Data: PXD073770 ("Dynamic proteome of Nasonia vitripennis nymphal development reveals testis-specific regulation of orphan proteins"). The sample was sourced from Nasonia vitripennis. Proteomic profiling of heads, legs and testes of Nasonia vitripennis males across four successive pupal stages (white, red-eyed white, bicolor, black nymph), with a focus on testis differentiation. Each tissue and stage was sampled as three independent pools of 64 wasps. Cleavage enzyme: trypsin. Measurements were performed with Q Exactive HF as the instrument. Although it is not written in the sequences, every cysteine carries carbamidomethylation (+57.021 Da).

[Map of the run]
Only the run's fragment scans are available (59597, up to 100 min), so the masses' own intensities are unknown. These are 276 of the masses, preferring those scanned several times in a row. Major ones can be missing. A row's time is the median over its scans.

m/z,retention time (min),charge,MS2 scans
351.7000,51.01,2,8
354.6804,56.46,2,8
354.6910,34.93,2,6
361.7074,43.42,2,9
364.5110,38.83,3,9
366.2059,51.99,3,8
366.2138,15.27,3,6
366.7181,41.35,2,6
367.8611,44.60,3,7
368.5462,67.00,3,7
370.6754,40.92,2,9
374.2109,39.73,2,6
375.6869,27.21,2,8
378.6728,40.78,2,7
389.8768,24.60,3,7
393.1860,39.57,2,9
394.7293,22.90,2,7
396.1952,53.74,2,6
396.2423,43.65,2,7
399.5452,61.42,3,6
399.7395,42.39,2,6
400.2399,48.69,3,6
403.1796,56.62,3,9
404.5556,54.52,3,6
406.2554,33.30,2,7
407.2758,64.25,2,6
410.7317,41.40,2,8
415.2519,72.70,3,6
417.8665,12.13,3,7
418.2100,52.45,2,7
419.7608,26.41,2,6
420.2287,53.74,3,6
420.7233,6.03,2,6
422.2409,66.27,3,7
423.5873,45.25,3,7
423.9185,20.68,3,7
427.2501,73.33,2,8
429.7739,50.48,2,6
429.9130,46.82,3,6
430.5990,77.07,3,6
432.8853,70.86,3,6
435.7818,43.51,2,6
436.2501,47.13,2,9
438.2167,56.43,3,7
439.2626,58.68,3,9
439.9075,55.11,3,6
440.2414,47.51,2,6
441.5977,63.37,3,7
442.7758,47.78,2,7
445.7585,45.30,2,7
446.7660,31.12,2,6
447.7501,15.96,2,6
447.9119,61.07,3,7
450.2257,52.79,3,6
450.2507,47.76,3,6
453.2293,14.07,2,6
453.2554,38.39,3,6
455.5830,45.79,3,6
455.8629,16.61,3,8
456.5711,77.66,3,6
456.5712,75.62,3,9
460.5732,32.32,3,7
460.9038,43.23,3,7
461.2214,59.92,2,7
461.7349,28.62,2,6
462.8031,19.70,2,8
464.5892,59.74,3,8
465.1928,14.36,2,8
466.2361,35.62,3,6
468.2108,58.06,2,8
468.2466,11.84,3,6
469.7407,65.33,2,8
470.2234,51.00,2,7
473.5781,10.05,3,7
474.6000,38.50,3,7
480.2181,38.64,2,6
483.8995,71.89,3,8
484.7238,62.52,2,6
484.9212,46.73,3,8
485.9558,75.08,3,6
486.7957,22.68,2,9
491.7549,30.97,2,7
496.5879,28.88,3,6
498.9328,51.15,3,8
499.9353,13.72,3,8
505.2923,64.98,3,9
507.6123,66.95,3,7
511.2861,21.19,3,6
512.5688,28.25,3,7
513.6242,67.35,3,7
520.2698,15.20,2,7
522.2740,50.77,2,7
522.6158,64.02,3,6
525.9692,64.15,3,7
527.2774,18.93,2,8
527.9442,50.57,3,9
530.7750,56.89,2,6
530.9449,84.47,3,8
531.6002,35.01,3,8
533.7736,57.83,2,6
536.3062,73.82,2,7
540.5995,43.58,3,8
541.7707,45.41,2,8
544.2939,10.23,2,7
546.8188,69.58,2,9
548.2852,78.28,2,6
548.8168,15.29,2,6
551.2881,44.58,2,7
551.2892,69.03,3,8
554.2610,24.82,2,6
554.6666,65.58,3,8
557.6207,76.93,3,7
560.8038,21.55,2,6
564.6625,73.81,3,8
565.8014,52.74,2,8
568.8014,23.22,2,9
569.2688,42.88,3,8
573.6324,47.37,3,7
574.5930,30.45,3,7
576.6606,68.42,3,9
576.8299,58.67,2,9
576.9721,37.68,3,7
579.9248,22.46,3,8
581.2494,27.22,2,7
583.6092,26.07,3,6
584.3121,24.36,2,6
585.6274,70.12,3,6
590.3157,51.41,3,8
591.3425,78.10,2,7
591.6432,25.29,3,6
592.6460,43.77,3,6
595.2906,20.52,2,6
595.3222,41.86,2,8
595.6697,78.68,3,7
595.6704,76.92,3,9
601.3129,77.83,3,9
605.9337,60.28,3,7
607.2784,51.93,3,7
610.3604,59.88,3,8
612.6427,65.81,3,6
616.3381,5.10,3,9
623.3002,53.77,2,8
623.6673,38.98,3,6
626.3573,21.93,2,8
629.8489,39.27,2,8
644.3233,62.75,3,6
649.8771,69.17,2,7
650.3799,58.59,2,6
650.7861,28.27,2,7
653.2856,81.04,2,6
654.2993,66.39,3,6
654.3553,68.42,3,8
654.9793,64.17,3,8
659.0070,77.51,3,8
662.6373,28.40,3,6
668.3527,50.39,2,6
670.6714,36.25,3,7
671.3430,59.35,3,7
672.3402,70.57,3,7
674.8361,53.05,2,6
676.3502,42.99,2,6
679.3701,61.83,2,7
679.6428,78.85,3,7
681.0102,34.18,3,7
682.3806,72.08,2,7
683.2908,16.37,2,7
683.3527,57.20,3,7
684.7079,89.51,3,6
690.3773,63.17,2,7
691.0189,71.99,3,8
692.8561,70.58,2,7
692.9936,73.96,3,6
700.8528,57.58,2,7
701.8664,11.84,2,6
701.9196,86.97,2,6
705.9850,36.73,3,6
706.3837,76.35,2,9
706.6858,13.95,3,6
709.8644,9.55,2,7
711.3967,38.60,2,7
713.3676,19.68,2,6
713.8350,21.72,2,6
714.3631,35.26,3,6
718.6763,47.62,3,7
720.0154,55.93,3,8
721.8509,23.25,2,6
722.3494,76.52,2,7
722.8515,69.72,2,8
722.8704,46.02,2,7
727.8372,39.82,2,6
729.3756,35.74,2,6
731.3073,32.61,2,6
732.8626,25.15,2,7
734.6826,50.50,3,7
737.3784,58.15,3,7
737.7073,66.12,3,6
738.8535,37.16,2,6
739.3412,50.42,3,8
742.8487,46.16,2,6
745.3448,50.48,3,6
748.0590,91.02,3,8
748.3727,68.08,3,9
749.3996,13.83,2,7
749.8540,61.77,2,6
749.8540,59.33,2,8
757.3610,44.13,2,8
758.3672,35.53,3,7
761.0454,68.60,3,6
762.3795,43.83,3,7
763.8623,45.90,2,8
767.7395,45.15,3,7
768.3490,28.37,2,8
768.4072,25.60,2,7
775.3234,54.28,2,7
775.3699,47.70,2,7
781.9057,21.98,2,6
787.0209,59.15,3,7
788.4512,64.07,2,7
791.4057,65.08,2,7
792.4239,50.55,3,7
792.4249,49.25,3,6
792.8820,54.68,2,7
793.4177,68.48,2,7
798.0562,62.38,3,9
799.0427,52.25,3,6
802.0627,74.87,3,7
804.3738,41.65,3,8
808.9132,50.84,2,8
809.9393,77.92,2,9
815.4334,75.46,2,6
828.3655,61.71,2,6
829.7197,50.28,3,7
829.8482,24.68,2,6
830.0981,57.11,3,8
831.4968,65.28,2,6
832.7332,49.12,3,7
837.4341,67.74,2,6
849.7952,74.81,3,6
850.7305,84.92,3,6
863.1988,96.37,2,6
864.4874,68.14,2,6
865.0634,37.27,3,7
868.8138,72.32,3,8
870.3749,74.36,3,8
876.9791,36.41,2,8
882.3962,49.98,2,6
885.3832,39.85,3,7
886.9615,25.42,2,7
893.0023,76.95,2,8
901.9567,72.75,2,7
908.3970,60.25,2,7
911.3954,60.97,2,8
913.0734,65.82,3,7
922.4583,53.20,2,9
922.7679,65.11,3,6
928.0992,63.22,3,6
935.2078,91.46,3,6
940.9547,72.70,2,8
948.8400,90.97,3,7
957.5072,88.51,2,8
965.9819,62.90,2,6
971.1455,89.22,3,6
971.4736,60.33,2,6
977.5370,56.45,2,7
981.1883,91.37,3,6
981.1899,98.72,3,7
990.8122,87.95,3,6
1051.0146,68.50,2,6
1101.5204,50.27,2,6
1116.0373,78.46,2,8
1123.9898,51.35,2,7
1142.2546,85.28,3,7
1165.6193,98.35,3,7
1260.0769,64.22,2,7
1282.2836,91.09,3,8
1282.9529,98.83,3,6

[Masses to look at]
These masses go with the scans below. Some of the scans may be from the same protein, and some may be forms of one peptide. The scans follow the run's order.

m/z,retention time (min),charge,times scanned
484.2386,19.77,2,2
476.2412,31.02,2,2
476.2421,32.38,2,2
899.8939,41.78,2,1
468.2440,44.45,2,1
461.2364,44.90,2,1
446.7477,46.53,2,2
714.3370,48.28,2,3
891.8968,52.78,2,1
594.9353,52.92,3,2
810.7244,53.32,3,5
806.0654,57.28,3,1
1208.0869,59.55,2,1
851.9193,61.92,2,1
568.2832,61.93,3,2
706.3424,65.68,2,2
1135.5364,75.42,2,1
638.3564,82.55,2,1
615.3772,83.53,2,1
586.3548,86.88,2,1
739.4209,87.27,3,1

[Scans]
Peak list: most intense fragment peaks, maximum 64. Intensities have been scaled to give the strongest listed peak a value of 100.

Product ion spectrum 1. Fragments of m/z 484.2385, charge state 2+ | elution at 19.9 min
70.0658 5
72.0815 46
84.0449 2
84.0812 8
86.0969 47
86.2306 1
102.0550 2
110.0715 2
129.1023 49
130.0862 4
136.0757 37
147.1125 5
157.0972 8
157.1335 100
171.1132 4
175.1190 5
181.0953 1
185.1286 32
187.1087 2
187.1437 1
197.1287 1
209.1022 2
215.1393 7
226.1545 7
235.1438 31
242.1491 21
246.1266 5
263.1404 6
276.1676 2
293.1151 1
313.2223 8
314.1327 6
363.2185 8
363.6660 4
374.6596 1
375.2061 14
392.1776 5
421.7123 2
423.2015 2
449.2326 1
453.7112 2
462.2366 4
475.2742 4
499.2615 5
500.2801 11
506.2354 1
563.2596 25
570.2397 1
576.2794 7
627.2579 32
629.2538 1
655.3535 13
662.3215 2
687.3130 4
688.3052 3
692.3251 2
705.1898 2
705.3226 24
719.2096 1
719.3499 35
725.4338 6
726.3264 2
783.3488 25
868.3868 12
Assigned peaks: 175.1190 y_1, 276.1676 y_2, 423.2015 y_3, 570.2397 y_4, 627.2579 y_5, 314.1327 y_5++, 726.3264 y_6, 363.6660 y_6++, 783.3488 y_7, 392.1776 y_7++, 185.1286 b_2, 242.1491 b_3, 506.2354 y_4-CH4SO, 563.2596 y_5-CH4SO, 719.3499 y_7-CH4SO, 157.1335 a_2, 129.1023 internal GV-CO, 157.0972 internal GV, 171.1132 internal IG, 72.0815 imm(V), 86.0969 imm(L/I)
Proposed sequence: AIGVGM(ox)M(ox)TR - very high, 99%
Protein: Fatty acid-binding protein, muscle (100120312, A0A7M7G8K8)

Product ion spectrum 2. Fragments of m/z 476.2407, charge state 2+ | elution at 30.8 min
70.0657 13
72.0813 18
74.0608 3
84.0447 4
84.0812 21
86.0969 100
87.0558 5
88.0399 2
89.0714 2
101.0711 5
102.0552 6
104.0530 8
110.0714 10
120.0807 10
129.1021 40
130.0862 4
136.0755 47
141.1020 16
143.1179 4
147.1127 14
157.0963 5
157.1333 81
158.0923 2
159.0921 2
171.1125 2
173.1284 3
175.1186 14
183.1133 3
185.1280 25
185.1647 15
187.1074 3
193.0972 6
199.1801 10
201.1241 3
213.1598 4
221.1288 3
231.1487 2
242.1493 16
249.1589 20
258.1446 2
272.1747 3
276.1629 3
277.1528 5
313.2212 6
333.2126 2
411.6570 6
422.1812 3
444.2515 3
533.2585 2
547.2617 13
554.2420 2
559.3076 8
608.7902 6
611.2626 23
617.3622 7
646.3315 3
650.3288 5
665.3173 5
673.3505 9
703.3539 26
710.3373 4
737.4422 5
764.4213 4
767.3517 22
Against scan 1, this peptide measures about 16.00 Da lighter. Shared peaks include that scan's b_2, b_3, y_1 and y_2. Shifted by that mass: scan 1's y_4 to 554.2420, y_5 to 611.2626, y_6 to 710.3373, y_7 to 767.3517.
Assigned peaks: 175.1186 y_1, 276.1629 y_2, 554.2420 y_4, 611.2626 y_5, 710.3373 y_6, 767.3517 y_7, 185.1280 b_2, 242.1493 b_3, 158.0923 y_1-NH3, 547.2617 y_5-CH4SO, 646.3315 y_6-CH4SO, 703.3539 y_7-CH4SO, 157.1333 a_2, 129.1021 internal GV-CO, 143.1179 internal IG-CO, 157.0963 internal GV, 171.1125 internal IG, 72.0813 imm(V), 74.0608 imm(T), 86.0969 imm(L/I), 104.0530 imm(M)
Proposed sequence: AIGVGM(ox)MTR - low, 60%; else AIGVGMM(ox)TR - very low, 35%
These differ only in where the modification sits.
Protein: Fatty acid-binding protein, muscle (100120312, A0A7M7G8K8)

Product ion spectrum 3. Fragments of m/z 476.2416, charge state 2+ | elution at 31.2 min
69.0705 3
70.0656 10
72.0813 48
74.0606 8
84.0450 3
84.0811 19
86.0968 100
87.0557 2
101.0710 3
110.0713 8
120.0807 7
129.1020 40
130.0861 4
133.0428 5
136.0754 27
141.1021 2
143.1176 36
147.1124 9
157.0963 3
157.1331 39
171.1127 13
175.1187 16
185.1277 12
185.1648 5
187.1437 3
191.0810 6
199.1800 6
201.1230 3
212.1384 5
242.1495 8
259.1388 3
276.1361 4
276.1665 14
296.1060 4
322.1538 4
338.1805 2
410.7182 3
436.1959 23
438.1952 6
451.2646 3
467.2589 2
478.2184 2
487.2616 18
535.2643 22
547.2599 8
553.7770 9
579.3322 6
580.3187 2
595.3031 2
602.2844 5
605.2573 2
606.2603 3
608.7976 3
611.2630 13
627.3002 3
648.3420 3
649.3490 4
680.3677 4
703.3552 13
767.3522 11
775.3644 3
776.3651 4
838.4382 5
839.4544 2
Against scan 1, this peptide measures about 15.99 Da lighter. Recurring here: that scan's b_2, b_3, y_1 and y_2. Moved by the same mass: that scan's y_5 to 611.2630, y_7 to 767.3522.
Assigned peaks: 175.1187 y_1, 276.1665 y_2, 611.2630 y_5, 767.3522 y_7, 185.1277 b_2, 242.1495 b_3, 259.1388 y_2-NH3, 703.3552 y_7-CH4SO, 157.1331 a_2, 72.0813 imm(V), 74.0606 imm(T), 86.0968 imm(L/I)
Proposed sequence: AIGVGM(ox)MTR - low, 55%; else AIGVGMM(ox)TR - low, 45%
These differ only in where the modification sits.
Protein: Fatty acid-binding protein, muscle (100120312, A0A7M7G8K8)

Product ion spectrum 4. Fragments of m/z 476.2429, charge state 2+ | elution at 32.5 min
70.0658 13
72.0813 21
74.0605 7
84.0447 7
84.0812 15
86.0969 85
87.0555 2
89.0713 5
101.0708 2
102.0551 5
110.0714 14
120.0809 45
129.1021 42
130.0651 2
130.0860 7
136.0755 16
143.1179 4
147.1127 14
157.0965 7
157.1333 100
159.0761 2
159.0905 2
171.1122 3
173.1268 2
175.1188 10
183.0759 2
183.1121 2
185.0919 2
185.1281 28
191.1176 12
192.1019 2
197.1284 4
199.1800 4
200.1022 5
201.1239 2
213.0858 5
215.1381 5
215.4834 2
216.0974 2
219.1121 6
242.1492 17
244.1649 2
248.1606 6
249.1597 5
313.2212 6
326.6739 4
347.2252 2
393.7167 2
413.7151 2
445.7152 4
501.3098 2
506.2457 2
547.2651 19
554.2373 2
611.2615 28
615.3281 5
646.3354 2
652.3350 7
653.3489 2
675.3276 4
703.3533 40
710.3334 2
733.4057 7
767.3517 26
Relative to scan 1, the neutral mass is about 15.99 Da lighter. Shared peaks include scan 1's b_2, b_3 and y_1. Moved by the same mass: scan 1's y_4 to 554.2373, y_5 to 611.2615, y_6 to 710.3334, y_7 to 767.3517.
Assigned peaks: 175.1188 y_1, 554.2373 y_4, 611.2615 y_5, 710.3334 y_6, 767.3517 y_7, 185.1281 b_2, 242.1492 b_3, 547.2651 y_5-CH4SO, 646.3354 y_6-CH4SO, 703.3533 y_7-CH4SO, 157.1333 a_2, 129.1021 internal GV-CO, 143.1179 internal IG-CO, 157.0965 internal GV, 171.1122 internal IG, 72.0813 imm(V), 74.0605 imm(T), 86.0969 imm(L/I)
Proposed sequence: AIGVGMM(ox)TR - low, 50%; else AIGVGM(ox)MTR - low, 45%
These differ only in where the modification sits.
Protein: Fatty acid-binding protein, muscle (100120312, A0A7M7G8K8)

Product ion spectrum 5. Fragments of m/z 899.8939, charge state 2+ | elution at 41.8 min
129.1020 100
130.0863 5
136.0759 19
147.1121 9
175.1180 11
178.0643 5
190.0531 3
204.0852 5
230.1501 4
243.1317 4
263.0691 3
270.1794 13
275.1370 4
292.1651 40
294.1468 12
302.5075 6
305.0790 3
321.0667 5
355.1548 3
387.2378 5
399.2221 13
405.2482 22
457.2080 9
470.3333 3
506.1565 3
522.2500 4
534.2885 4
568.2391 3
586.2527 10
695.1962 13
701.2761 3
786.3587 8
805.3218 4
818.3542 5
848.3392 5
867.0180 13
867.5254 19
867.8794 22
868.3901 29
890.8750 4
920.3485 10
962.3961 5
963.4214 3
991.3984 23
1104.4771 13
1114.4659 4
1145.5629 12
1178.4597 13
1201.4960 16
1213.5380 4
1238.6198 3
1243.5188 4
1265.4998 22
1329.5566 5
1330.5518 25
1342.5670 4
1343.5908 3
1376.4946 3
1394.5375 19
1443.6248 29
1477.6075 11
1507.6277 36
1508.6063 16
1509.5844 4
Assigned peaks: 147.1121 y_1, 294.1468 y_2, 457.2080 y_3, 586.2527 y_4, 701.2761 y_5, 848.3392 y_6, 962.3961 y_7, 1178.4597 y_9, 1265.4998 y_10, 1394.5375 y_11, 1507.6277 y_12, 818.3542 y_13++, 292.1651 b_2, 405.2482 b_3, 534.2885 b_4, 1213.5380 b_10, 1342.5670 b_11, 129.1020 y_1-H2O, 130.0863 y_1-NH3, 230.1501 y_2-CH4SO, 522.2500 y_4-CH4SO, 568.2391 y_4-H2O, 1114.4659 y_9-CH4SO, 1201.4960 y_10-CH4SO, 1443.6248 y_12-CH4SO, 786.3587 y_13-CH4SO++, 275.1370 b_2-NH3, 387.2378 b_3-H2O, 890.8750 precursor-H2O++, 136.0759 imm(Y)
Proposed sequence: YKLESSENFDEYM(ox)K - very high, 99%
Protein: a variant or close relative of Fatty acid-binding protein, muscle (100120312, A0A7M7G8K8)

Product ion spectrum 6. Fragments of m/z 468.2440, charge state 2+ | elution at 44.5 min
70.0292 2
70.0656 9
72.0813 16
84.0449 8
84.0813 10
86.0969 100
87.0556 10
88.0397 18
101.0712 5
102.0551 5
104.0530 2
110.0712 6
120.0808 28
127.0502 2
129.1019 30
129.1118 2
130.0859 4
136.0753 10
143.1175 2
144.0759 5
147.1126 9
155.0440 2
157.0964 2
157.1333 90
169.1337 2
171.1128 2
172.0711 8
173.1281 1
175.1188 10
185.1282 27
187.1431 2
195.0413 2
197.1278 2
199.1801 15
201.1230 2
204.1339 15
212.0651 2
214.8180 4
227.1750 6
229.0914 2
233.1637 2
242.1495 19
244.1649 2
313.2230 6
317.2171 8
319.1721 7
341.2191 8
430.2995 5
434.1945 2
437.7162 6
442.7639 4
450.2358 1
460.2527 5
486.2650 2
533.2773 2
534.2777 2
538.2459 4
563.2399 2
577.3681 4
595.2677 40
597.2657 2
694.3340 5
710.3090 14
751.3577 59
Compared with scan 1, the neutral mass is about 31.99 Da lighter. Shared peaks include scan 1's b_2, b_3 and y_1. Shifted by that mass: scan 1's y_4 to 538.2459, y_5 to 595.2677, y_6 to 694.3340, y_7 to 751.3577.
Assigned peaks: 175.1188 y_1, 538.2459 y_4, 595.2677 y_5, 694.3340 y_6, 751.3577 y_7, 185.1282 b_2, 242.1495 b_3, 341.2191 b_4, 157.1333 a_2, 313.2230 a_4, 129.1019 internal GV-CO, 143.1175 internal IG-CO, 157.0964 internal GV, 171.1128 internal IG, 72.0813 imm(V), 86.0969 imm(L/I), 104.0530 imm(M), 129.1118 imm(R)
Proposed sequence: AIGVGMMTR - very high, 99%
Protein: Fatty acid-binding protein, muscle (100120312, A0A7M7G8K8)

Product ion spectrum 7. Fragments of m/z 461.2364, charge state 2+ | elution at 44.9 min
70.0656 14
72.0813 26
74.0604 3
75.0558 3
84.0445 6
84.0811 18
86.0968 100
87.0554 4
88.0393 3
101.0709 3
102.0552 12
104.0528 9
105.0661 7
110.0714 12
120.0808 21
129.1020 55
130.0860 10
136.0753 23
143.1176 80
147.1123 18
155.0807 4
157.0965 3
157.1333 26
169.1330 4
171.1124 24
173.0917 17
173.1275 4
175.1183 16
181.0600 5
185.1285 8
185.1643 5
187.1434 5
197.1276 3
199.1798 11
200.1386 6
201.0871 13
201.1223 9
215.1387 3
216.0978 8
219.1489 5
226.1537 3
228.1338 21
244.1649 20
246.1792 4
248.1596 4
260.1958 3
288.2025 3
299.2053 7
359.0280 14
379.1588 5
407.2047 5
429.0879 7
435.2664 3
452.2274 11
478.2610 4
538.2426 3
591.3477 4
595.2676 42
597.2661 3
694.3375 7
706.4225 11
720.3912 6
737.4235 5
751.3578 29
Assigned peaks: 175.1183 y_1, 407.2047 y_3, 538.2426 y_4, 595.2676 y_5, 694.3375 y_6, 751.3578 y_7, 171.1124 b_2, 228.1338 b_3, 143.1176 a_2, 200.1386 a_3, 452.2274 precursor-H2O++, 129.1020 internal GV-CO, 157.0965 internal GV, 72.0813 imm(V), 74.0604 imm(T), 86.0968 imm(L/I), 104.0528 imm(M)
Proposed sequence: GIGVGMMTR - very high, 99%
Protein: a variant or close relative of Fatty acid-binding protein, muscle (100120312, A0A7M7G8K8)

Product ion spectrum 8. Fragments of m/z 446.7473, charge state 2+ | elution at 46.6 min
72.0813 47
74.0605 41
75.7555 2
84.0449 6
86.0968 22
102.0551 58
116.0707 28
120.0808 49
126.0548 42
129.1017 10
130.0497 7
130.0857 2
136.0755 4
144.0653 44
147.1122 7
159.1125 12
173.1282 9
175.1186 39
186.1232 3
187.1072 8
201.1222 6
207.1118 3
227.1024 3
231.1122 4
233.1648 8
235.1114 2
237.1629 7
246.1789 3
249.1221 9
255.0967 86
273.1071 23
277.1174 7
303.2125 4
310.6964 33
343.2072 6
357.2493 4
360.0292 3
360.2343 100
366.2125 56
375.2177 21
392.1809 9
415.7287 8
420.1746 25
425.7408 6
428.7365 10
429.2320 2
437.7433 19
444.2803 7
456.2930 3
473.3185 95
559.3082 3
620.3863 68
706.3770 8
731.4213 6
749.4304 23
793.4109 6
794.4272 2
Assigned peaks: 175.1186 y_1, 303.2125 y_2, 360.2343 y_3, 473.3185 y_4, 237.1629 y_4++, 620.3863 y_5, 310.6964 y_5++, 749.4304 y_6, 375.2177 y_6++, 144.0653 b_1, 273.1071 b_2, 420.1746 b_3, 343.2072 y_3-NH3, 456.2930 y_4-NH3, 731.4213 y_6-H2O, 366.2125 y_6-H2O++, 255.0967 b_2-H2O, 116.0707 a_1, 392.1809 a_3, 437.7433 precursor-H2O++, 186.1232 internal GK, 249.1221 internal EF-CO, 277.1174 internal EF, 74.0605 imm(T), 84.0449 imm(E-H2O), 86.0968 imm(L/I), 102.0551 imm(E), 120.0808 imm(F)
Proposed sequence: (ac)-TEFLGKR - very high, 99%
Protein: Fatty acid-binding protein, muscle (100120312, A0A7M7G8K8)

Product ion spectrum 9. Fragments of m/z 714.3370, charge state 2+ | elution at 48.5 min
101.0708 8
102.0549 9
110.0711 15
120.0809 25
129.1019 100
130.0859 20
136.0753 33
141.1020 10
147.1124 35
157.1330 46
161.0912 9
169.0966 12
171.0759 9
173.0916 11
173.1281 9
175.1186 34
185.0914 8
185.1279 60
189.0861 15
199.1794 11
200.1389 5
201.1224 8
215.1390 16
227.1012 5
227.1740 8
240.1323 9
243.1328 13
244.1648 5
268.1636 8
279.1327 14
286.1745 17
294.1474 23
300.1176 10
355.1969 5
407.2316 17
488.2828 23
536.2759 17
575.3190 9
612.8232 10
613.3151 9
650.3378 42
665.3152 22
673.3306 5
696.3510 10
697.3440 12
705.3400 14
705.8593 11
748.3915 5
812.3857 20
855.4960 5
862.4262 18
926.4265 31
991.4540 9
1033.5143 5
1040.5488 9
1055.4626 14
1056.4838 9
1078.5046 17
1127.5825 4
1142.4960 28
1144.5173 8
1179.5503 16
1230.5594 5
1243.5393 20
Assigned peaks: 147.1124 y_1, 294.1474 y_2, 407.2316 y_3, 536.2759 y_4, 665.3152 y_5, 812.3857 y_6, 926.4265 y_7, 1055.4626 y_8, 1142.4960 y_9, 1243.5393 y_10, 185.1279 b_2, 286.1745 b_3, 129.1019 y_1-H2O, 130.0859 y_1-NH3, 862.4262 y_7-CH4SO, 1078.5046 y_9-CH4SO, 1179.5503 y_10-CH4SO, 268.1636 b_3-H2O, 355.1969 b_4-H2O, 157.1330 a_2, 705.3400 precursor-H2O++, 161.0912 internal TS-CO, 171.0759 internal TS-H2O, 173.0916 internal AT, 189.0861 internal TS, 215.1390 internal EL-CO, 243.1328 internal EL, 102.0549 imm(E), 120.0809 imm(F)
Proposed sequence: LATSENFEELM(ox)K - very high, 99%
Protein: Fatty acid-binding protein, muscle (100120312, A0A7M7G8K8)

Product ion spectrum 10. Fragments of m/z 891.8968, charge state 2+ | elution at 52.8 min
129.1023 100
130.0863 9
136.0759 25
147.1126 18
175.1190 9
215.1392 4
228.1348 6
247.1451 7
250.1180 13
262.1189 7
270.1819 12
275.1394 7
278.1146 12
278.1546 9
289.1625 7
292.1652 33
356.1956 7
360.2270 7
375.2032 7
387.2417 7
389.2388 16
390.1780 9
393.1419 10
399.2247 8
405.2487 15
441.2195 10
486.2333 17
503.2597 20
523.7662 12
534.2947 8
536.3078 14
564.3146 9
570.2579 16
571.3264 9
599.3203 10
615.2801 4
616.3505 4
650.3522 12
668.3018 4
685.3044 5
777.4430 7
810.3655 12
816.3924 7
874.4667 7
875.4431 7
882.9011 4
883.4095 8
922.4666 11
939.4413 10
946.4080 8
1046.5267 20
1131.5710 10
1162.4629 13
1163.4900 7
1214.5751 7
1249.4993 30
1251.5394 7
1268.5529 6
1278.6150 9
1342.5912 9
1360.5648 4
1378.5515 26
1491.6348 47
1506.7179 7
Relative to scan 5, the neutral mass is about 15.99 Da lighter. Shared peaks include scan 5's b_2, b_3, b_4, b_11 and y_1. Shifted by that mass: scan 5's y_2 to 278.1546, y_3 to 441.2195, y_4 to 570.2579, y_7 to 946.4080, y_9 to 1162.4629.
Assigned peaks: 147.1126 y_1, 278.1546 y_2, 441.2195 y_3, 570.2579 y_4, 946.4080 y_7, 1162.4629 y_9, 1249.4993 y_10, 1378.5515 y_11, 1491.6348 y_12, 810.3655 y_13++, 292.1652 b_2, 405.2487 b_3, 534.2947 b_4, 1342.5912 b_11, 129.1023 y_1-H2O, 130.0863 y_1-NH3, 275.1394 b_2-NH3, 387.2417 b_3-H2O, 882.9011 precursor-H2O++, 136.0759 imm(Y), 883.4095 precursor-H2O++ isotope
Proposed sequence: YKLESSENFDEYMK - very high, 99%
Protein: a variant or close relative of Fatty acid-binding protein, muscle (100120312, A0A7M7G8K8)

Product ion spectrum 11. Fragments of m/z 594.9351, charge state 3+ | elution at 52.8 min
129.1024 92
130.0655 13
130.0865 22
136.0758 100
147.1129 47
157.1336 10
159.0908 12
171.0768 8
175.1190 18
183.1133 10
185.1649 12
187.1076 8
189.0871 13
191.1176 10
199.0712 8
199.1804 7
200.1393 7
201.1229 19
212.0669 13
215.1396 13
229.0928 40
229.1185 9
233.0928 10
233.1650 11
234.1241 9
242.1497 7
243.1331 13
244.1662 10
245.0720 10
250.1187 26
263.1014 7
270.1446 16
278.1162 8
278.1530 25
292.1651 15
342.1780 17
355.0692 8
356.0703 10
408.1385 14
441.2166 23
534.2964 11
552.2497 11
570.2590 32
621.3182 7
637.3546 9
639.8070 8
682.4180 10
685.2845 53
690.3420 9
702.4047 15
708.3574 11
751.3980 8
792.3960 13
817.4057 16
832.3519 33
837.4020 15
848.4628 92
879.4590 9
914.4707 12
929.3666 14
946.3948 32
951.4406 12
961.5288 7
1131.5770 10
The same neutral mass as scan 10, in a different charge state and at about the same time. Recurring here: scan 10's b_2, b_4, y_1, y_2, y_3, y_4 and y_7.
Assigned peaks: 147.1129 y_1, 278.1530 y_2, 441.2166 y_3, 570.2590 y_4, 685.2845 y_5, 832.3519 y_6, 946.3948 y_7, 292.1651 b_2, 534.2964 b_4, 621.3182 b_5, 708.3574 b_6, 837.4020 b_7, 951.4406 b_8, 129.1024 y_1-H2O, 130.0865 y_1-NH3, 552.2497 y_4-H2O, 929.3666 y_7-NH3, 690.3420 b_6-H2O, 215.1396 internal LE-CO, 243.1331 internal LE, 263.1014 internal FD, 408.1385 internal DEY, 136.0758 imm(Y)
Proposed sequence: YKLESSENFDEYMK - very high, 99%
Protein: a variant or close relative of Fatty acid-binding protein, muscle (100120312, A0A7M7G8K8)

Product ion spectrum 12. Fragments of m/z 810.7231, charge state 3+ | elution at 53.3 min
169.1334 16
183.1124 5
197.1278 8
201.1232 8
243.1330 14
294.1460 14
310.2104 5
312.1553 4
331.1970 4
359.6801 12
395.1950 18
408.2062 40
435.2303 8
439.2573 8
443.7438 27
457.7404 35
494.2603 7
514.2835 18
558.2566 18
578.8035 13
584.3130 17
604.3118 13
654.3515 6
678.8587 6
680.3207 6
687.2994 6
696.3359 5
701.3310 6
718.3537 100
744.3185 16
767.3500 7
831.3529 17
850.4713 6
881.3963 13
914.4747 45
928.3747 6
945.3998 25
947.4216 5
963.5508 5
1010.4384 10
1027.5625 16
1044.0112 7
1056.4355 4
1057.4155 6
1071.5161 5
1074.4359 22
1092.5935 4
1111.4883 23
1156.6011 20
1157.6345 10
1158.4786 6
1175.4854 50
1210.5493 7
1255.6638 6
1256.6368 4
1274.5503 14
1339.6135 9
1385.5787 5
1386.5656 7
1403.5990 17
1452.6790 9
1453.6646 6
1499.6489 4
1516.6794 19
Assigned peaks: 294.1460 y_2, 395.1950 y_3, 558.2566 y_4, 687.2994 y_5, 744.3185 y_6, 831.3529 y_7, 945.3998 y_8, 1074.4359 y_9, 1175.4854 y_10, 1274.5503 y_11, 1403.5990 y_12, 1516.6794 y_13, 604.3118 b_6, 718.3537 b_7, 359.6801 b_7++, 408.2062 b_8++, 914.4747 b_9, 457.7404 b_9++, 1027.5625 b_10, 514.2835 b_10++, 1156.6011 b_11, 578.8035 b_11++, 1255.6638 b_12, 678.8587 b_13++, 331.1970 y_3-CH4SO, 494.2603 y_4-CH4SO, 680.3207 y_6-CH4SO, 767.3500 y_7-CH4SO, 881.3963 y_8-CH4SO, 928.3747 y_8-NH3, 1010.4384 y_9-CH4SO, 1056.4355 y_9-H2O, 1057.4155 y_9-NH3, 1111.4883 y_10-CH4SO, 1210.5493 y_11-CH4SO, 1385.5787 y_12-H2O, 1386.5656 y_12-NH3, 1452.6790 y_13-CH4SO, 1499.6489 y_13-NH3, 654.3515 b_7-CH4SO, 701.3310 b_7-NH3, 850.4713 b_9-CH4SO, 169.1334 internal PV-CO, 183.1124 internal VT-H2O, 197.1278 internal PV, 201.1232 internal VT, 243.1330 internal IE, 310.2104 internal PVI, 439.2573 internal PVIE
Proposed sequence: KM(ox)AASVNPVIEVTENSGEYTM(ox)K - very high, 99%
Protein: Fatty acid-binding protein, muscle (100120312, A0A7M7G8K8)

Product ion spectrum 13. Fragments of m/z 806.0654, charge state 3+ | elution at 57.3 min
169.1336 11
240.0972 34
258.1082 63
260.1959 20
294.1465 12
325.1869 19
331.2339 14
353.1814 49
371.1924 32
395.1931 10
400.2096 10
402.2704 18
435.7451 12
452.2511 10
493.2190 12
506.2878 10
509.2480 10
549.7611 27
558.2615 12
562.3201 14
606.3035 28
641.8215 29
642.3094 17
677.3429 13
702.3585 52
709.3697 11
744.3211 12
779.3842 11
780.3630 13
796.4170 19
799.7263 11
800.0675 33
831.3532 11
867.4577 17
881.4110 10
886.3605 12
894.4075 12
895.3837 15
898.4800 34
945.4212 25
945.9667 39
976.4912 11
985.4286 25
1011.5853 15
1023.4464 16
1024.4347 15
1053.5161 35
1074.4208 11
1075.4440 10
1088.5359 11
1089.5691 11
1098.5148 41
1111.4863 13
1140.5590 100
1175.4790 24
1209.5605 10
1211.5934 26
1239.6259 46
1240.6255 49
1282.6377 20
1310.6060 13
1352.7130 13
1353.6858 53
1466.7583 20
Assigned peaks: 294.1465 y_2, 395.1931 y_3, 558.2615 y_4, 744.3211 y_6, 831.3532 y_7, 1074.4208 y_9, 1175.4790 y_10, 702.3585 b_7, 400.2096 b_8++, 898.4800 b_9, 1011.5853 b_10, 506.2878 b_10++, 1111.4863 y_10-CH4SO, 799.7263 precursor-NH3+++, 800.0675 precursor-NH3+++ isotope
Proposed sequence: KMAASVNPVIEVTENSGEYTM(ox)K isolated at M+2 - very high, 99%
Protein: Fatty acid-binding protein, muscle (100120312, A0A7M7G8K8)

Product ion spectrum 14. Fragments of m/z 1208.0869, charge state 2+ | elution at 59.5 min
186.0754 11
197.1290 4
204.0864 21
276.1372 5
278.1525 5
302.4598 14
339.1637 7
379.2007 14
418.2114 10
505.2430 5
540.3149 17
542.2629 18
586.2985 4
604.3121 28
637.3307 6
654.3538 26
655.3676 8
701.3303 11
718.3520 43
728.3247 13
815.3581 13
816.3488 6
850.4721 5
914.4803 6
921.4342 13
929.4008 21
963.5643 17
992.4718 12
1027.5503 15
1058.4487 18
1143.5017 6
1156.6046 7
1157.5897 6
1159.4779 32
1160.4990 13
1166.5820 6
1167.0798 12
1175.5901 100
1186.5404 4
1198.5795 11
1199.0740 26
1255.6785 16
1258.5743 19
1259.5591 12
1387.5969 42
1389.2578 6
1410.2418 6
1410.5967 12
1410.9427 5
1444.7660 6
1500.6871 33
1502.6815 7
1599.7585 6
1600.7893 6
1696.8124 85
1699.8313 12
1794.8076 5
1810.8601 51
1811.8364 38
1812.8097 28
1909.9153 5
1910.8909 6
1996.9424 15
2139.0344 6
Assigned peaks: 278.1525 y_2, 379.2007 y_3, 542.2629 y_4, 728.3247 y_6, 815.3581 y_7, 929.4008 y_8, 1058.4487 y_9, 1159.4779 y_10, 1258.5743 y_11, 1387.5969 y_12, 1500.6871 y_13, 1599.7585 y_14, 1696.8124 y_15, 1810.8601 y_16, 1909.9153 y_17, 1996.9424 y_18, 2139.0344 y_20, 276.1372 b_2, 418.2114 b_4, 505.2430 b_5, 604.3121 b_6, 718.3520 b_7, 914.4803 b_9, 1027.5503 b_10, 1156.6046 b_11, 1255.6785 b_12, 540.3149 b_6-CH4SO, 586.2985 b_6-H2O, 654.3538 b_7-CH4SO, 701.3303 b_7-NH3, 850.4721 b_9-CH4SO, 963.5643 b_10-CH4SO, 1198.5795 precursor-H2O++, 1199.0740 precursor-NH3++, 197.1290 internal PV
Proposed sequence: KM(ox)AASVNPVIEVTENSGEYTMK isolated at M+1 - very high, 99%
Protein: Fatty acid-binding protein, muscle (100120312, A0A7M7G8K8)

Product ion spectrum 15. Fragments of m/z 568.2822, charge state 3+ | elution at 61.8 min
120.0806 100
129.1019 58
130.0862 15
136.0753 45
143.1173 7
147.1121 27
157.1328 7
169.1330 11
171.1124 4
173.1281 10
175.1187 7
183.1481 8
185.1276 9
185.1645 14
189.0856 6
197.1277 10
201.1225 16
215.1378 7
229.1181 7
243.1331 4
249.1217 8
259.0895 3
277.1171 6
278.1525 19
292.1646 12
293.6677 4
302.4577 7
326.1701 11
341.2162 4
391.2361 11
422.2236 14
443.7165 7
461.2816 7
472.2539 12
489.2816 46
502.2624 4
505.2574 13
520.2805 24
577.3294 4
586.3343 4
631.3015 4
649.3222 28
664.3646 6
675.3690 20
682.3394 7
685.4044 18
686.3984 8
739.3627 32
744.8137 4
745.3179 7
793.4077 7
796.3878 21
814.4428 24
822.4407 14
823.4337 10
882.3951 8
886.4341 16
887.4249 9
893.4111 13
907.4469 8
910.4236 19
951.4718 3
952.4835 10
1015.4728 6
Assigned peaks: 147.1121 y_1, 278.1525 y_2, 391.2361 y_3, 520.2805 y_4, 649.3222 y_5, 796.3878 y_6, 910.4236 y_7, 292.1646 b_2, 577.3294 b_5, 664.3646 b_6, 793.4077 b_7, 907.4469 b_8, 129.1019 y_1-H2O, 130.0862 y_1-NH3, 502.2624 y_4-H2O, 893.4111 y_7-NH3, 157.1328 internal LA-CO, 185.1276 internal LA, 189.0856 internal TS, 215.1378 internal EL-CO, 243.1331 internal EL, 249.1217 internal FE-CO, 259.0895 internal EE, 277.1171 internal FE, 120.0806 imm(F), 136.0753 imm(Y)
Proposed sequence: YKLATSENFEELMK - very high, 99%
Protein: Fatty acid-binding protein, muscle (100120312, A0A7M7G8K8)
Looks chimeric with: KFNVPVEFGLM(ox)SSTK, charge 3, m/z 567.30; its peaks: 422.2236 y_4, 489.2816 b_4, 586.3343 b_5, 682.3394 y_6, 685.4044 b_6, 739.3627 y_7, 814.4428 b_7, 886.4341 y_8, 1015.4728 y_9

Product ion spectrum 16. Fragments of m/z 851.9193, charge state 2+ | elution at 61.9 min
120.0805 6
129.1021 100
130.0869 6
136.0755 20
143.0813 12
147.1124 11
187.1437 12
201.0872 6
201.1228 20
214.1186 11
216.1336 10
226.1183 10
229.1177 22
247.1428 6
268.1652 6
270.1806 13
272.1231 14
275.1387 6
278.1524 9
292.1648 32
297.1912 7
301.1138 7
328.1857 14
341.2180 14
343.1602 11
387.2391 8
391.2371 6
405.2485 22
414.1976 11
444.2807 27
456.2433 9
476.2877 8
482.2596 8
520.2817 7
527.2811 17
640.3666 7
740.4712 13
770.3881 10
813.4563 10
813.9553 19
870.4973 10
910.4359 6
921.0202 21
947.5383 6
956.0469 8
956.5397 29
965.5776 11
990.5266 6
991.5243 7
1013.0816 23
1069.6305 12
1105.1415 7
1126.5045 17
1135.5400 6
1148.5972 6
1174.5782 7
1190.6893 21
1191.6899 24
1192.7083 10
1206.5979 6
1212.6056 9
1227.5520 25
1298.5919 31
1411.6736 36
The same neutral mass as scan 15, at another charge and at about the same time. Shared peaks include scan 15's b_2, y_1, y_2, y_3, y_4 and y_7.
Assigned peaks: 147.1124 y_1, 278.1524 y_2, 391.2371 y_3, 520.2817 y_4, 910.4359 y_7, 1126.5045 y_9, 1227.5520 y_10, 1298.5919 y_11, 1411.6736 y_12, 770.3881 y_13++, 292.1648 b_2, 405.2485 b_3, 476.2877 b_4, 129.1021 y_1-H2O, 130.0869 y_1-NH3, 275.1387 b_2-NH3, 387.2391 b_3-H2O, 120.0805 imm(F), 136.0755 imm(Y)
Proposed sequence: YKLATSENFEELMK - very high, 99%
Protein: Fatty acid-binding protein, muscle (100120312, A0A7M7G8K8)

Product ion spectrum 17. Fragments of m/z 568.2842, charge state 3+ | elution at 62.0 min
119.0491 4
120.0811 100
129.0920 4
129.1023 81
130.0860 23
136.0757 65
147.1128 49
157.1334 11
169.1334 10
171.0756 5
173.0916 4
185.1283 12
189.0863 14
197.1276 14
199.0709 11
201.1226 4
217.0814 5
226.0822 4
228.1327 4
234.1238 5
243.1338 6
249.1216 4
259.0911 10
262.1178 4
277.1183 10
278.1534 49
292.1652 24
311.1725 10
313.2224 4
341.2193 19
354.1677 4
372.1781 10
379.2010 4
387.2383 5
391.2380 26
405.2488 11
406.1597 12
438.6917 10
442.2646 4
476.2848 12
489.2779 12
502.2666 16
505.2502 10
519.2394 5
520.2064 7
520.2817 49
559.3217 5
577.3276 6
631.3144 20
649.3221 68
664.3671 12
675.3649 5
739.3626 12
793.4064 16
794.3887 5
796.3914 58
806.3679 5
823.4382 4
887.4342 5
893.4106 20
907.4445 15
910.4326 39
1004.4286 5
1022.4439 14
Same precursor as scan 15 and at about the same time. The peaks in common include that scan's b_8, y_1, y_2, y_3, y_4, y_5, y_6 and y_7.
Assigned peaks: 147.1128 y_1, 278.1534 y_2, 391.2380 y_3, 520.2817 y_4, 649.3221 y_5, 796.3914 y_6, 910.4326 y_7, 292.1652 b_2, 405.2488 b_3, 476.2848 b_4, 577.3276 b_5, 664.3671 b_6, 793.4064 b_7, 907.4445 b_8, 129.1023 y_1-H2O, 130.0860 y_1-NH3, 502.2666 y_4-H2O, 631.3144 y_5-H2O, 893.4106 y_7-NH3, 1022.4439 y_8-NH3, 387.2383 b_3-H2O, 559.3217 b_5-H2O, 157.1334 internal LA-CO, 171.0756 internal TS-H2O, 173.0916 internal AT, 185.1283 internal LA, 189.0863 internal TS, 199.0709 internal SE-H2O, 217.0814 internal SE, 234.1238 internal NF-CO, 243.1338 internal EL, 249.1216 internal FE-CO, 259.0911 internal EE, 262.1178 internal NF, 277.1183 internal FE, 313.2224 internal KLA, 354.1677 internal EEL-H2O, 372.1781 internal EEL, 406.1597 internal FEE, 520.2064 internal ENFE, 120.0811 imm(F), 136.0757 imm(Y)
Proposed sequence: YKLATSENFEELMK - very high, 99%
Protein: Fatty acid-binding protein, muscle (100120312, A0A7M7G8K8)

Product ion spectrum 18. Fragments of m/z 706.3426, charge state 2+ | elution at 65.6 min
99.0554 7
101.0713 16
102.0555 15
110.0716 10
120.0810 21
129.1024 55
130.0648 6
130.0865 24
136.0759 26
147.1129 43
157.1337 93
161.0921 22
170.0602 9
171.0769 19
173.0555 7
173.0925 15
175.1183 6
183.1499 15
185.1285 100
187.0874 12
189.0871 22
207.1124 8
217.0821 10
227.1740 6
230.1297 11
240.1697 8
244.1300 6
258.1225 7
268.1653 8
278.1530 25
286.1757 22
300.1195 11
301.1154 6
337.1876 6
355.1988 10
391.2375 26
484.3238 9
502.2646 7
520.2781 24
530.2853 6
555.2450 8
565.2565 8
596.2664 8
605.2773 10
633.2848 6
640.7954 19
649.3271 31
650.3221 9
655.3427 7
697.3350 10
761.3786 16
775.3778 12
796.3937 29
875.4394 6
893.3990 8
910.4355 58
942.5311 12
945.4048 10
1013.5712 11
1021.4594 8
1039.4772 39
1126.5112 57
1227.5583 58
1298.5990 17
Relative to scan 9, the neutral mass is about 15.99 Da lighter. The peaks in common include scan 9's b_2, b_3 and y_1. Shifted by that mass: that scan's y_2 to 278.1530, y_3 to 391.2375, y_4 to 520.2781, y_5 to 649.3271, y_6 to 796.3937.
Assigned peaks: 147.1129 y_1, 278.1530 y_2, 391.2375 y_3, 520.2781 y_4, 649.3271 y_5, 796.3937 y_6, 910.4355 y_7, 1039.4772 y_8, 1126.5112 y_9, 1227.5583 y_10, 1298.5990 y_11, 185.1285 b_2, 286.1757 b_3, 1021.4594 b_9, 129.1024 y_1-H2O, 130.0865 y_1-NH3, 502.2646 y_4-H2O, 893.3990 y_7-NH3, 555.2450 y_9-NH3++, 605.2773 y_10-H2O++, 640.7954 y_11-H2O++, 268.1653 b_3-H2O, 355.1988 b_4-H2O, 157.1337 a_2, 697.3350 precursor-H2O++, 161.0921 internal TS-CO, 171.0769 internal TS-H2O, 173.0925 internal AT, 189.0871 internal TS, 217.0821 internal SE, 102.0555 imm(E), 120.0810 imm(F)
Proposed sequence: LATSENFEELMK - very high, 99%
Protein: Fatty acid-binding protein, muscle (100120312, A0A7M7G8K8)

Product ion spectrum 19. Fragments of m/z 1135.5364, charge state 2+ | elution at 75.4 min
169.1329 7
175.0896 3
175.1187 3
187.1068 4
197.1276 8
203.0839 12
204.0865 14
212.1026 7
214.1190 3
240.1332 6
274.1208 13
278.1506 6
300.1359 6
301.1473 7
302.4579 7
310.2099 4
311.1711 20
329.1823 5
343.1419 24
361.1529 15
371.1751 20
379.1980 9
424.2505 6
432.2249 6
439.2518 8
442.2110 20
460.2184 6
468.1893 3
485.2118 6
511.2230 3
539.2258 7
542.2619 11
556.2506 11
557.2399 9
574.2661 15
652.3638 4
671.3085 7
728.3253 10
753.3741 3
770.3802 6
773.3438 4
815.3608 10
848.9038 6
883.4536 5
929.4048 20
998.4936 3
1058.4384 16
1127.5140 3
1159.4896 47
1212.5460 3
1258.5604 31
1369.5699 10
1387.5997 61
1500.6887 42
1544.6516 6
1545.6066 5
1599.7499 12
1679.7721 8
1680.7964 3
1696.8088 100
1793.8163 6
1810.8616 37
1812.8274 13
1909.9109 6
Assigned peaks: 278.1506 y_2, 379.1980 y_3, 542.2619 y_4, 728.3253 y_6, 815.3608 y_7, 929.4048 y_8, 1058.4384 y_9, 1159.4896 y_10, 1258.5604 y_11, 1387.5997 y_12, 1500.6887 y_13, 1696.8088 y_15, 848.9038 y_15++, 1810.8616 y_16, 1909.9109 y_17, 203.0839 b_2, 274.1208 b_3, 361.1529 b_4, 460.2184 b_5, 574.2661 b_6, 671.3085 b_7, 770.3802 b_8, 883.4536 b_9, 1599.7499 b_16, 1369.5699 y_12-H2O, 1679.7721 y_15-NH3, 1793.8163 y_16-NH3, 343.1419 b_4-H2O, 442.2110 b_5-H2O, 556.2506 b_6-H2O, 557.2399 b_6-NH3, 753.3741 b_8-NH3, 175.0896 a_2, 432.2249 a_5, 169.1329 internal PV-CO, 187.1068 internal SV, 197.1276 internal PV, 212.1026 internal NP, 214.1190 internal VN, 301.1473 internal SVN, 310.2099 internal PVI, 311.1711 internal VNP, 329.1823 internal AASV, 424.2505 internal NPVI, 439.2518 internal PVIE
Proposed sequence: MAASVNPVIEVTENSGEYTMK - very high, 99%
Protein: Fatty acid-binding protein, muscle (100120312, A0A7M7G8K8)

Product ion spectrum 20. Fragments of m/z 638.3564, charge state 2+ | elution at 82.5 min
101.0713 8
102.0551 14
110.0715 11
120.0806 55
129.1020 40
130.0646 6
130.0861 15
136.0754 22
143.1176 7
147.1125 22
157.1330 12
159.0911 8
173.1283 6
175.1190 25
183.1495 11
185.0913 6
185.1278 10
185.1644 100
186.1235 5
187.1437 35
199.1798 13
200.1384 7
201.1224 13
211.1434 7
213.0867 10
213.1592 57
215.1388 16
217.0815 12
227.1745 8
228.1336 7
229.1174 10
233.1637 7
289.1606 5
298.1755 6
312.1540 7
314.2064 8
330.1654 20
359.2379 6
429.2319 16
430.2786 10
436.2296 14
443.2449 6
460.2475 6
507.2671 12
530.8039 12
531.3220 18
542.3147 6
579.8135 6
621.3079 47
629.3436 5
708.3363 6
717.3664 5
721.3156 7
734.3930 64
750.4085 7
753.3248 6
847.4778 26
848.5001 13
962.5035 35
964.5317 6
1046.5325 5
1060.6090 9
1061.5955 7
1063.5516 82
Assigned peaks: 175.1190 y_1, 289.1606 y_2, 436.2296 y_3, 507.2671 y_4, 621.3079 y_5, 734.3930 y_6, 847.4778 y_7, 962.5035 y_8, 1063.5516 y_9, 213.1592 b_2, 314.2064 b_3, 429.2319 b_4, 542.3147 b_5, 717.3664 y_6-NH3, 1046.5325 y_9-NH3, 579.8135 y_10-H2O++, 185.1644 a_2, 629.3436 precursor-H2O++, 187.1437 internal LT-CO, 199.1798 internal IL-CO, 200.1384 internal LN-CO, 201.1224 internal DI-CO, 215.1388 internal LT, 217.0815 internal TD, 227.1745 internal IL, 228.1336 internal LN, 229.1174 internal DI, 312.1540 internal LTD-H2O, 330.1654 internal LTD, 120.0806 imm(F)
Proposed sequence: VLTDILNAFNR - very high, 99%
Protein: Uncharacterized protein (A0A7M7GG89)

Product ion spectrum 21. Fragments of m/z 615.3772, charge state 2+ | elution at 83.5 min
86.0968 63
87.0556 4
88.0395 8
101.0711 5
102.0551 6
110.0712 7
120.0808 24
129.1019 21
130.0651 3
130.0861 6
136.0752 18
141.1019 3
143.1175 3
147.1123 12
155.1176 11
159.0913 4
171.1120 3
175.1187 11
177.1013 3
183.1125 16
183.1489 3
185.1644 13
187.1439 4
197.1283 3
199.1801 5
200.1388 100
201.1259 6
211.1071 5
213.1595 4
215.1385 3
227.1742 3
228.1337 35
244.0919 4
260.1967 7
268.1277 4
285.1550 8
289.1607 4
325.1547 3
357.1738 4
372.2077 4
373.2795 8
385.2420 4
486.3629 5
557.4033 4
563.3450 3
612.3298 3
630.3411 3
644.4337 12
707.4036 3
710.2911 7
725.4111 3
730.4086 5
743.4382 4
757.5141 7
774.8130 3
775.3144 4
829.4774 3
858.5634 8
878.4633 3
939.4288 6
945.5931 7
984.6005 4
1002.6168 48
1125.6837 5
Assigned peaks: 147.1123 y_1, 260.1967 y_2, 373.2795 y_3, 486.3629 y_4, 557.4033 y_5, 644.4337 y_6, 757.5141 y_7, 858.5634 y_8, 945.5931 y_9, 1002.6168 y_10, 228.1337 b_2, 285.1550 b_3, 129.1019 y_1-H2O, 130.0861 y_1-NH3, 984.6005 y_10-H2O, 211.1071 b_2-NH3, 268.1277 b_3-NH3, 87.0556 a_1, 200.1388 a_2, 143.1175 internal LG-CO, 171.1120 internal LG, 187.1439 internal TL-CO, 197.1283 internal TL-H2O, 199.1801 internal LL-CO, 215.1385 internal TL, 227.1742 internal LL, 385.2420 internal LSAL, 86.0968 imm(L/I)
Proposed sequence: NLGSTLSALLLK - very high, 99%
Protein: Uncharacterized protein (A0A7M7GG89)

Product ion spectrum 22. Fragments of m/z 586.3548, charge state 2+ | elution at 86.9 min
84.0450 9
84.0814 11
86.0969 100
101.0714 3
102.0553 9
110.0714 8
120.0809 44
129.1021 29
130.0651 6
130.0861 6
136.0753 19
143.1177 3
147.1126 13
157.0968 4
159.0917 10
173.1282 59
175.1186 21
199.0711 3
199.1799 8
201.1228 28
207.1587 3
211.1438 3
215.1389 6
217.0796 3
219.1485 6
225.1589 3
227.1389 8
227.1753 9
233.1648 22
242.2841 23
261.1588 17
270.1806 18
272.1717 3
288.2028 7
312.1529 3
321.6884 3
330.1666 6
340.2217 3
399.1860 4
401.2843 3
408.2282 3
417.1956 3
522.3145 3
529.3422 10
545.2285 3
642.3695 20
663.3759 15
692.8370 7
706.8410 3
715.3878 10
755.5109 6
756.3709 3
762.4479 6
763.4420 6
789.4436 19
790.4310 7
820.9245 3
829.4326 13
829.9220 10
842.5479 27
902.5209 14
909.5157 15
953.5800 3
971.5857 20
Assigned peaks: 175.1186 y_1, 288.2028 y_2, 401.2843 y_3, 529.3422 y_4, 755.5109 y_6, 842.5479 y_7, 971.5857 y_8, 201.1228 b_2, 330.1666 b_3, 417.1956 b_4, 953.5800 y_8-H2O, 312.1529 b_3-H2O, 399.1860 b_4-H2O, 173.1282 a_2, 84.0450 imm(E-H2O), 86.0969 imm(L/I), 101.0714 imm(Q), 102.0553 imm(E)
Proposed sequence: SLESILQLLR - very high, 99%
Protein: Uncharacterized protein (A0A7M7GG89)

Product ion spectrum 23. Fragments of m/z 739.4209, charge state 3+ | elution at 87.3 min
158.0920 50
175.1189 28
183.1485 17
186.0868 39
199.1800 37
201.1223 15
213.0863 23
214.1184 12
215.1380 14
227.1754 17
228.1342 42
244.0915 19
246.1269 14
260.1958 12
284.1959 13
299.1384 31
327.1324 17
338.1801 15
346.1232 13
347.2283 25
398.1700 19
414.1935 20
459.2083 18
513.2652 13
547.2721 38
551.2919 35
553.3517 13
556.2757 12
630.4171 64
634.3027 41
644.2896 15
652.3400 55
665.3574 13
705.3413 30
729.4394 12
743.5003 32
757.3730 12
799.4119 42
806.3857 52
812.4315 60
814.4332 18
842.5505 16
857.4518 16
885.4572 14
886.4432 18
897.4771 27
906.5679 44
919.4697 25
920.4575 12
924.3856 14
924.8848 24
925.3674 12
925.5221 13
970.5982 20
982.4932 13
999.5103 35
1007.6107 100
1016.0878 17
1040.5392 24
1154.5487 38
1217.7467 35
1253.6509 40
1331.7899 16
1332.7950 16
Assigned peaks: 260.1958 y_2, 347.2283 y_3, 630.4171 y_6, 743.5003 y_7, 906.5679 y_8, 1007.6107 y_9, 1217.7467 y_11, 1331.7899 y_12, 1016.0878 y_18++, 186.0868 b_2, 644.2896 b_6, 757.3730 b_7, 885.4572 b_8, 999.5103 b_9, 158.0920 a_2, 284.1959 internal LGL, 346.1232 internal TDE, 459.2083 internal TDEI, 1332.7950 y_12 isotope
Proposed sequence: NATDEIIKNPLTYLGLLSLK - very high, 99%
Protein: Uncharacterized protein (A0A7M7GG89)

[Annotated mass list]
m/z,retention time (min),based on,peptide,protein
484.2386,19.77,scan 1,AIGVGM(ox)M(ox)TR,"Fatty acid-binding protein, muscle (A0A7M7G8K8)"
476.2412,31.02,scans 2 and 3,AIGVGM(ox)MTR (site uncertain),"Fatty acid-binding protein, muscle (A0A7M7G8K8)"
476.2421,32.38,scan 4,AIGVGMM(ox)TR (site uncertain),"Fatty acid-binding protein, muscle (A0A7M7G8K8)"
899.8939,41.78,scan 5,YKLESSENFDEYM(ox)K,"a variant or close relative of Fatty acid-binding protein, muscle (A0A7M7G8K8)"
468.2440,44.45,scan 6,AIGVGMMTR,"Fatty acid-binding protein, muscle (A0A7M7G8K8)"
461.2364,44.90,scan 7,GIGVGMMTR,"a variant or close relative of Fatty acid-binding protein, muscle (A0A7M7G8K8)"
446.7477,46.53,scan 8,(ac)-TEFLGKR,"Fatty acid-binding protein, muscle (A0A7M7G8K8)"
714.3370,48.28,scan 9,LATSENFEELM(ox)K,"Fatty acid-binding protein, muscle (A0A7M7G8K8)"
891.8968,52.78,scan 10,YKLESSENFDEYMK,"a variant or close relative of Fatty acid-binding protein, muscle (A0A7M7G8K8)"
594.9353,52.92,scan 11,YKLESSENFDEYMK,"a variant or close relative of Fatty acid-binding protein, muscle (A0A7M7G8K8)"
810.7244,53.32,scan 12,KM(ox)AASVNPVIEVTENSGEYTM(ox)K,"Fatty acid-binding protein, muscle (A0A7M7G8K8)"
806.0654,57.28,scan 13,KMAASVNPVIEVTENSGEYTM(ox)K isolated at M+2,"Fatty acid-binding protein, muscle (A0A7M7G8K8)"
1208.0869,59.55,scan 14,KM(ox)AASVNPVIEVTENSGEYTMK isolated at M+1,"Fatty acid-binding protein, muscle (A0A7M7G8K8)"
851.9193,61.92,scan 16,YKLATSENFEELMK,"Fatty acid-binding protein, muscle (A0A7M7G8K8)"
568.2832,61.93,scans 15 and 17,YKLATSENFEELMK,"Fatty acid-binding protein, muscle (A0A7M7G8K8)"
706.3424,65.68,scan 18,LATSENFEELMK,"Fatty acid-binding protein, muscle (A0A7M7G8K8)"
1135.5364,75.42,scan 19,MAASVNPVIEVTENSGEYTMK,"Fatty acid-binding protein, muscle (A0A7M7G8K8)"
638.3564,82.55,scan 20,VLTDILNAFNR,Uncharacterized protein (A0A7M7GG89)
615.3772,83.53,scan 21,NLGSTLSALLLK,Uncharacterized protein (A0A7M7GG89)
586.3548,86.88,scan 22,SLESILQLLR,Uncharacterized protein (A0A7M7GG89)
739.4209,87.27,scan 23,NATDEIIKNPLTYLGLLSLK,Uncharacterized protein (A0A7M7GG89)

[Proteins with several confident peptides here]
- Scans 1, 2, 3, 4, 5, 6, 7, 8, 9, 10, 11, 12, 13, 14, 15, 16, 17, 18 and 19: 8 peptides of Fatty acid-binding protein, muscle (100120312, A0A7M7G8K8) or of its close relatives.
- Scans 20, 21, 22 and 23: 4 peptides of Uncharacterized protein (A0A7M7GG89). These scans cover residues 11-20, 268-299 and 677-687 of its 1113 residues.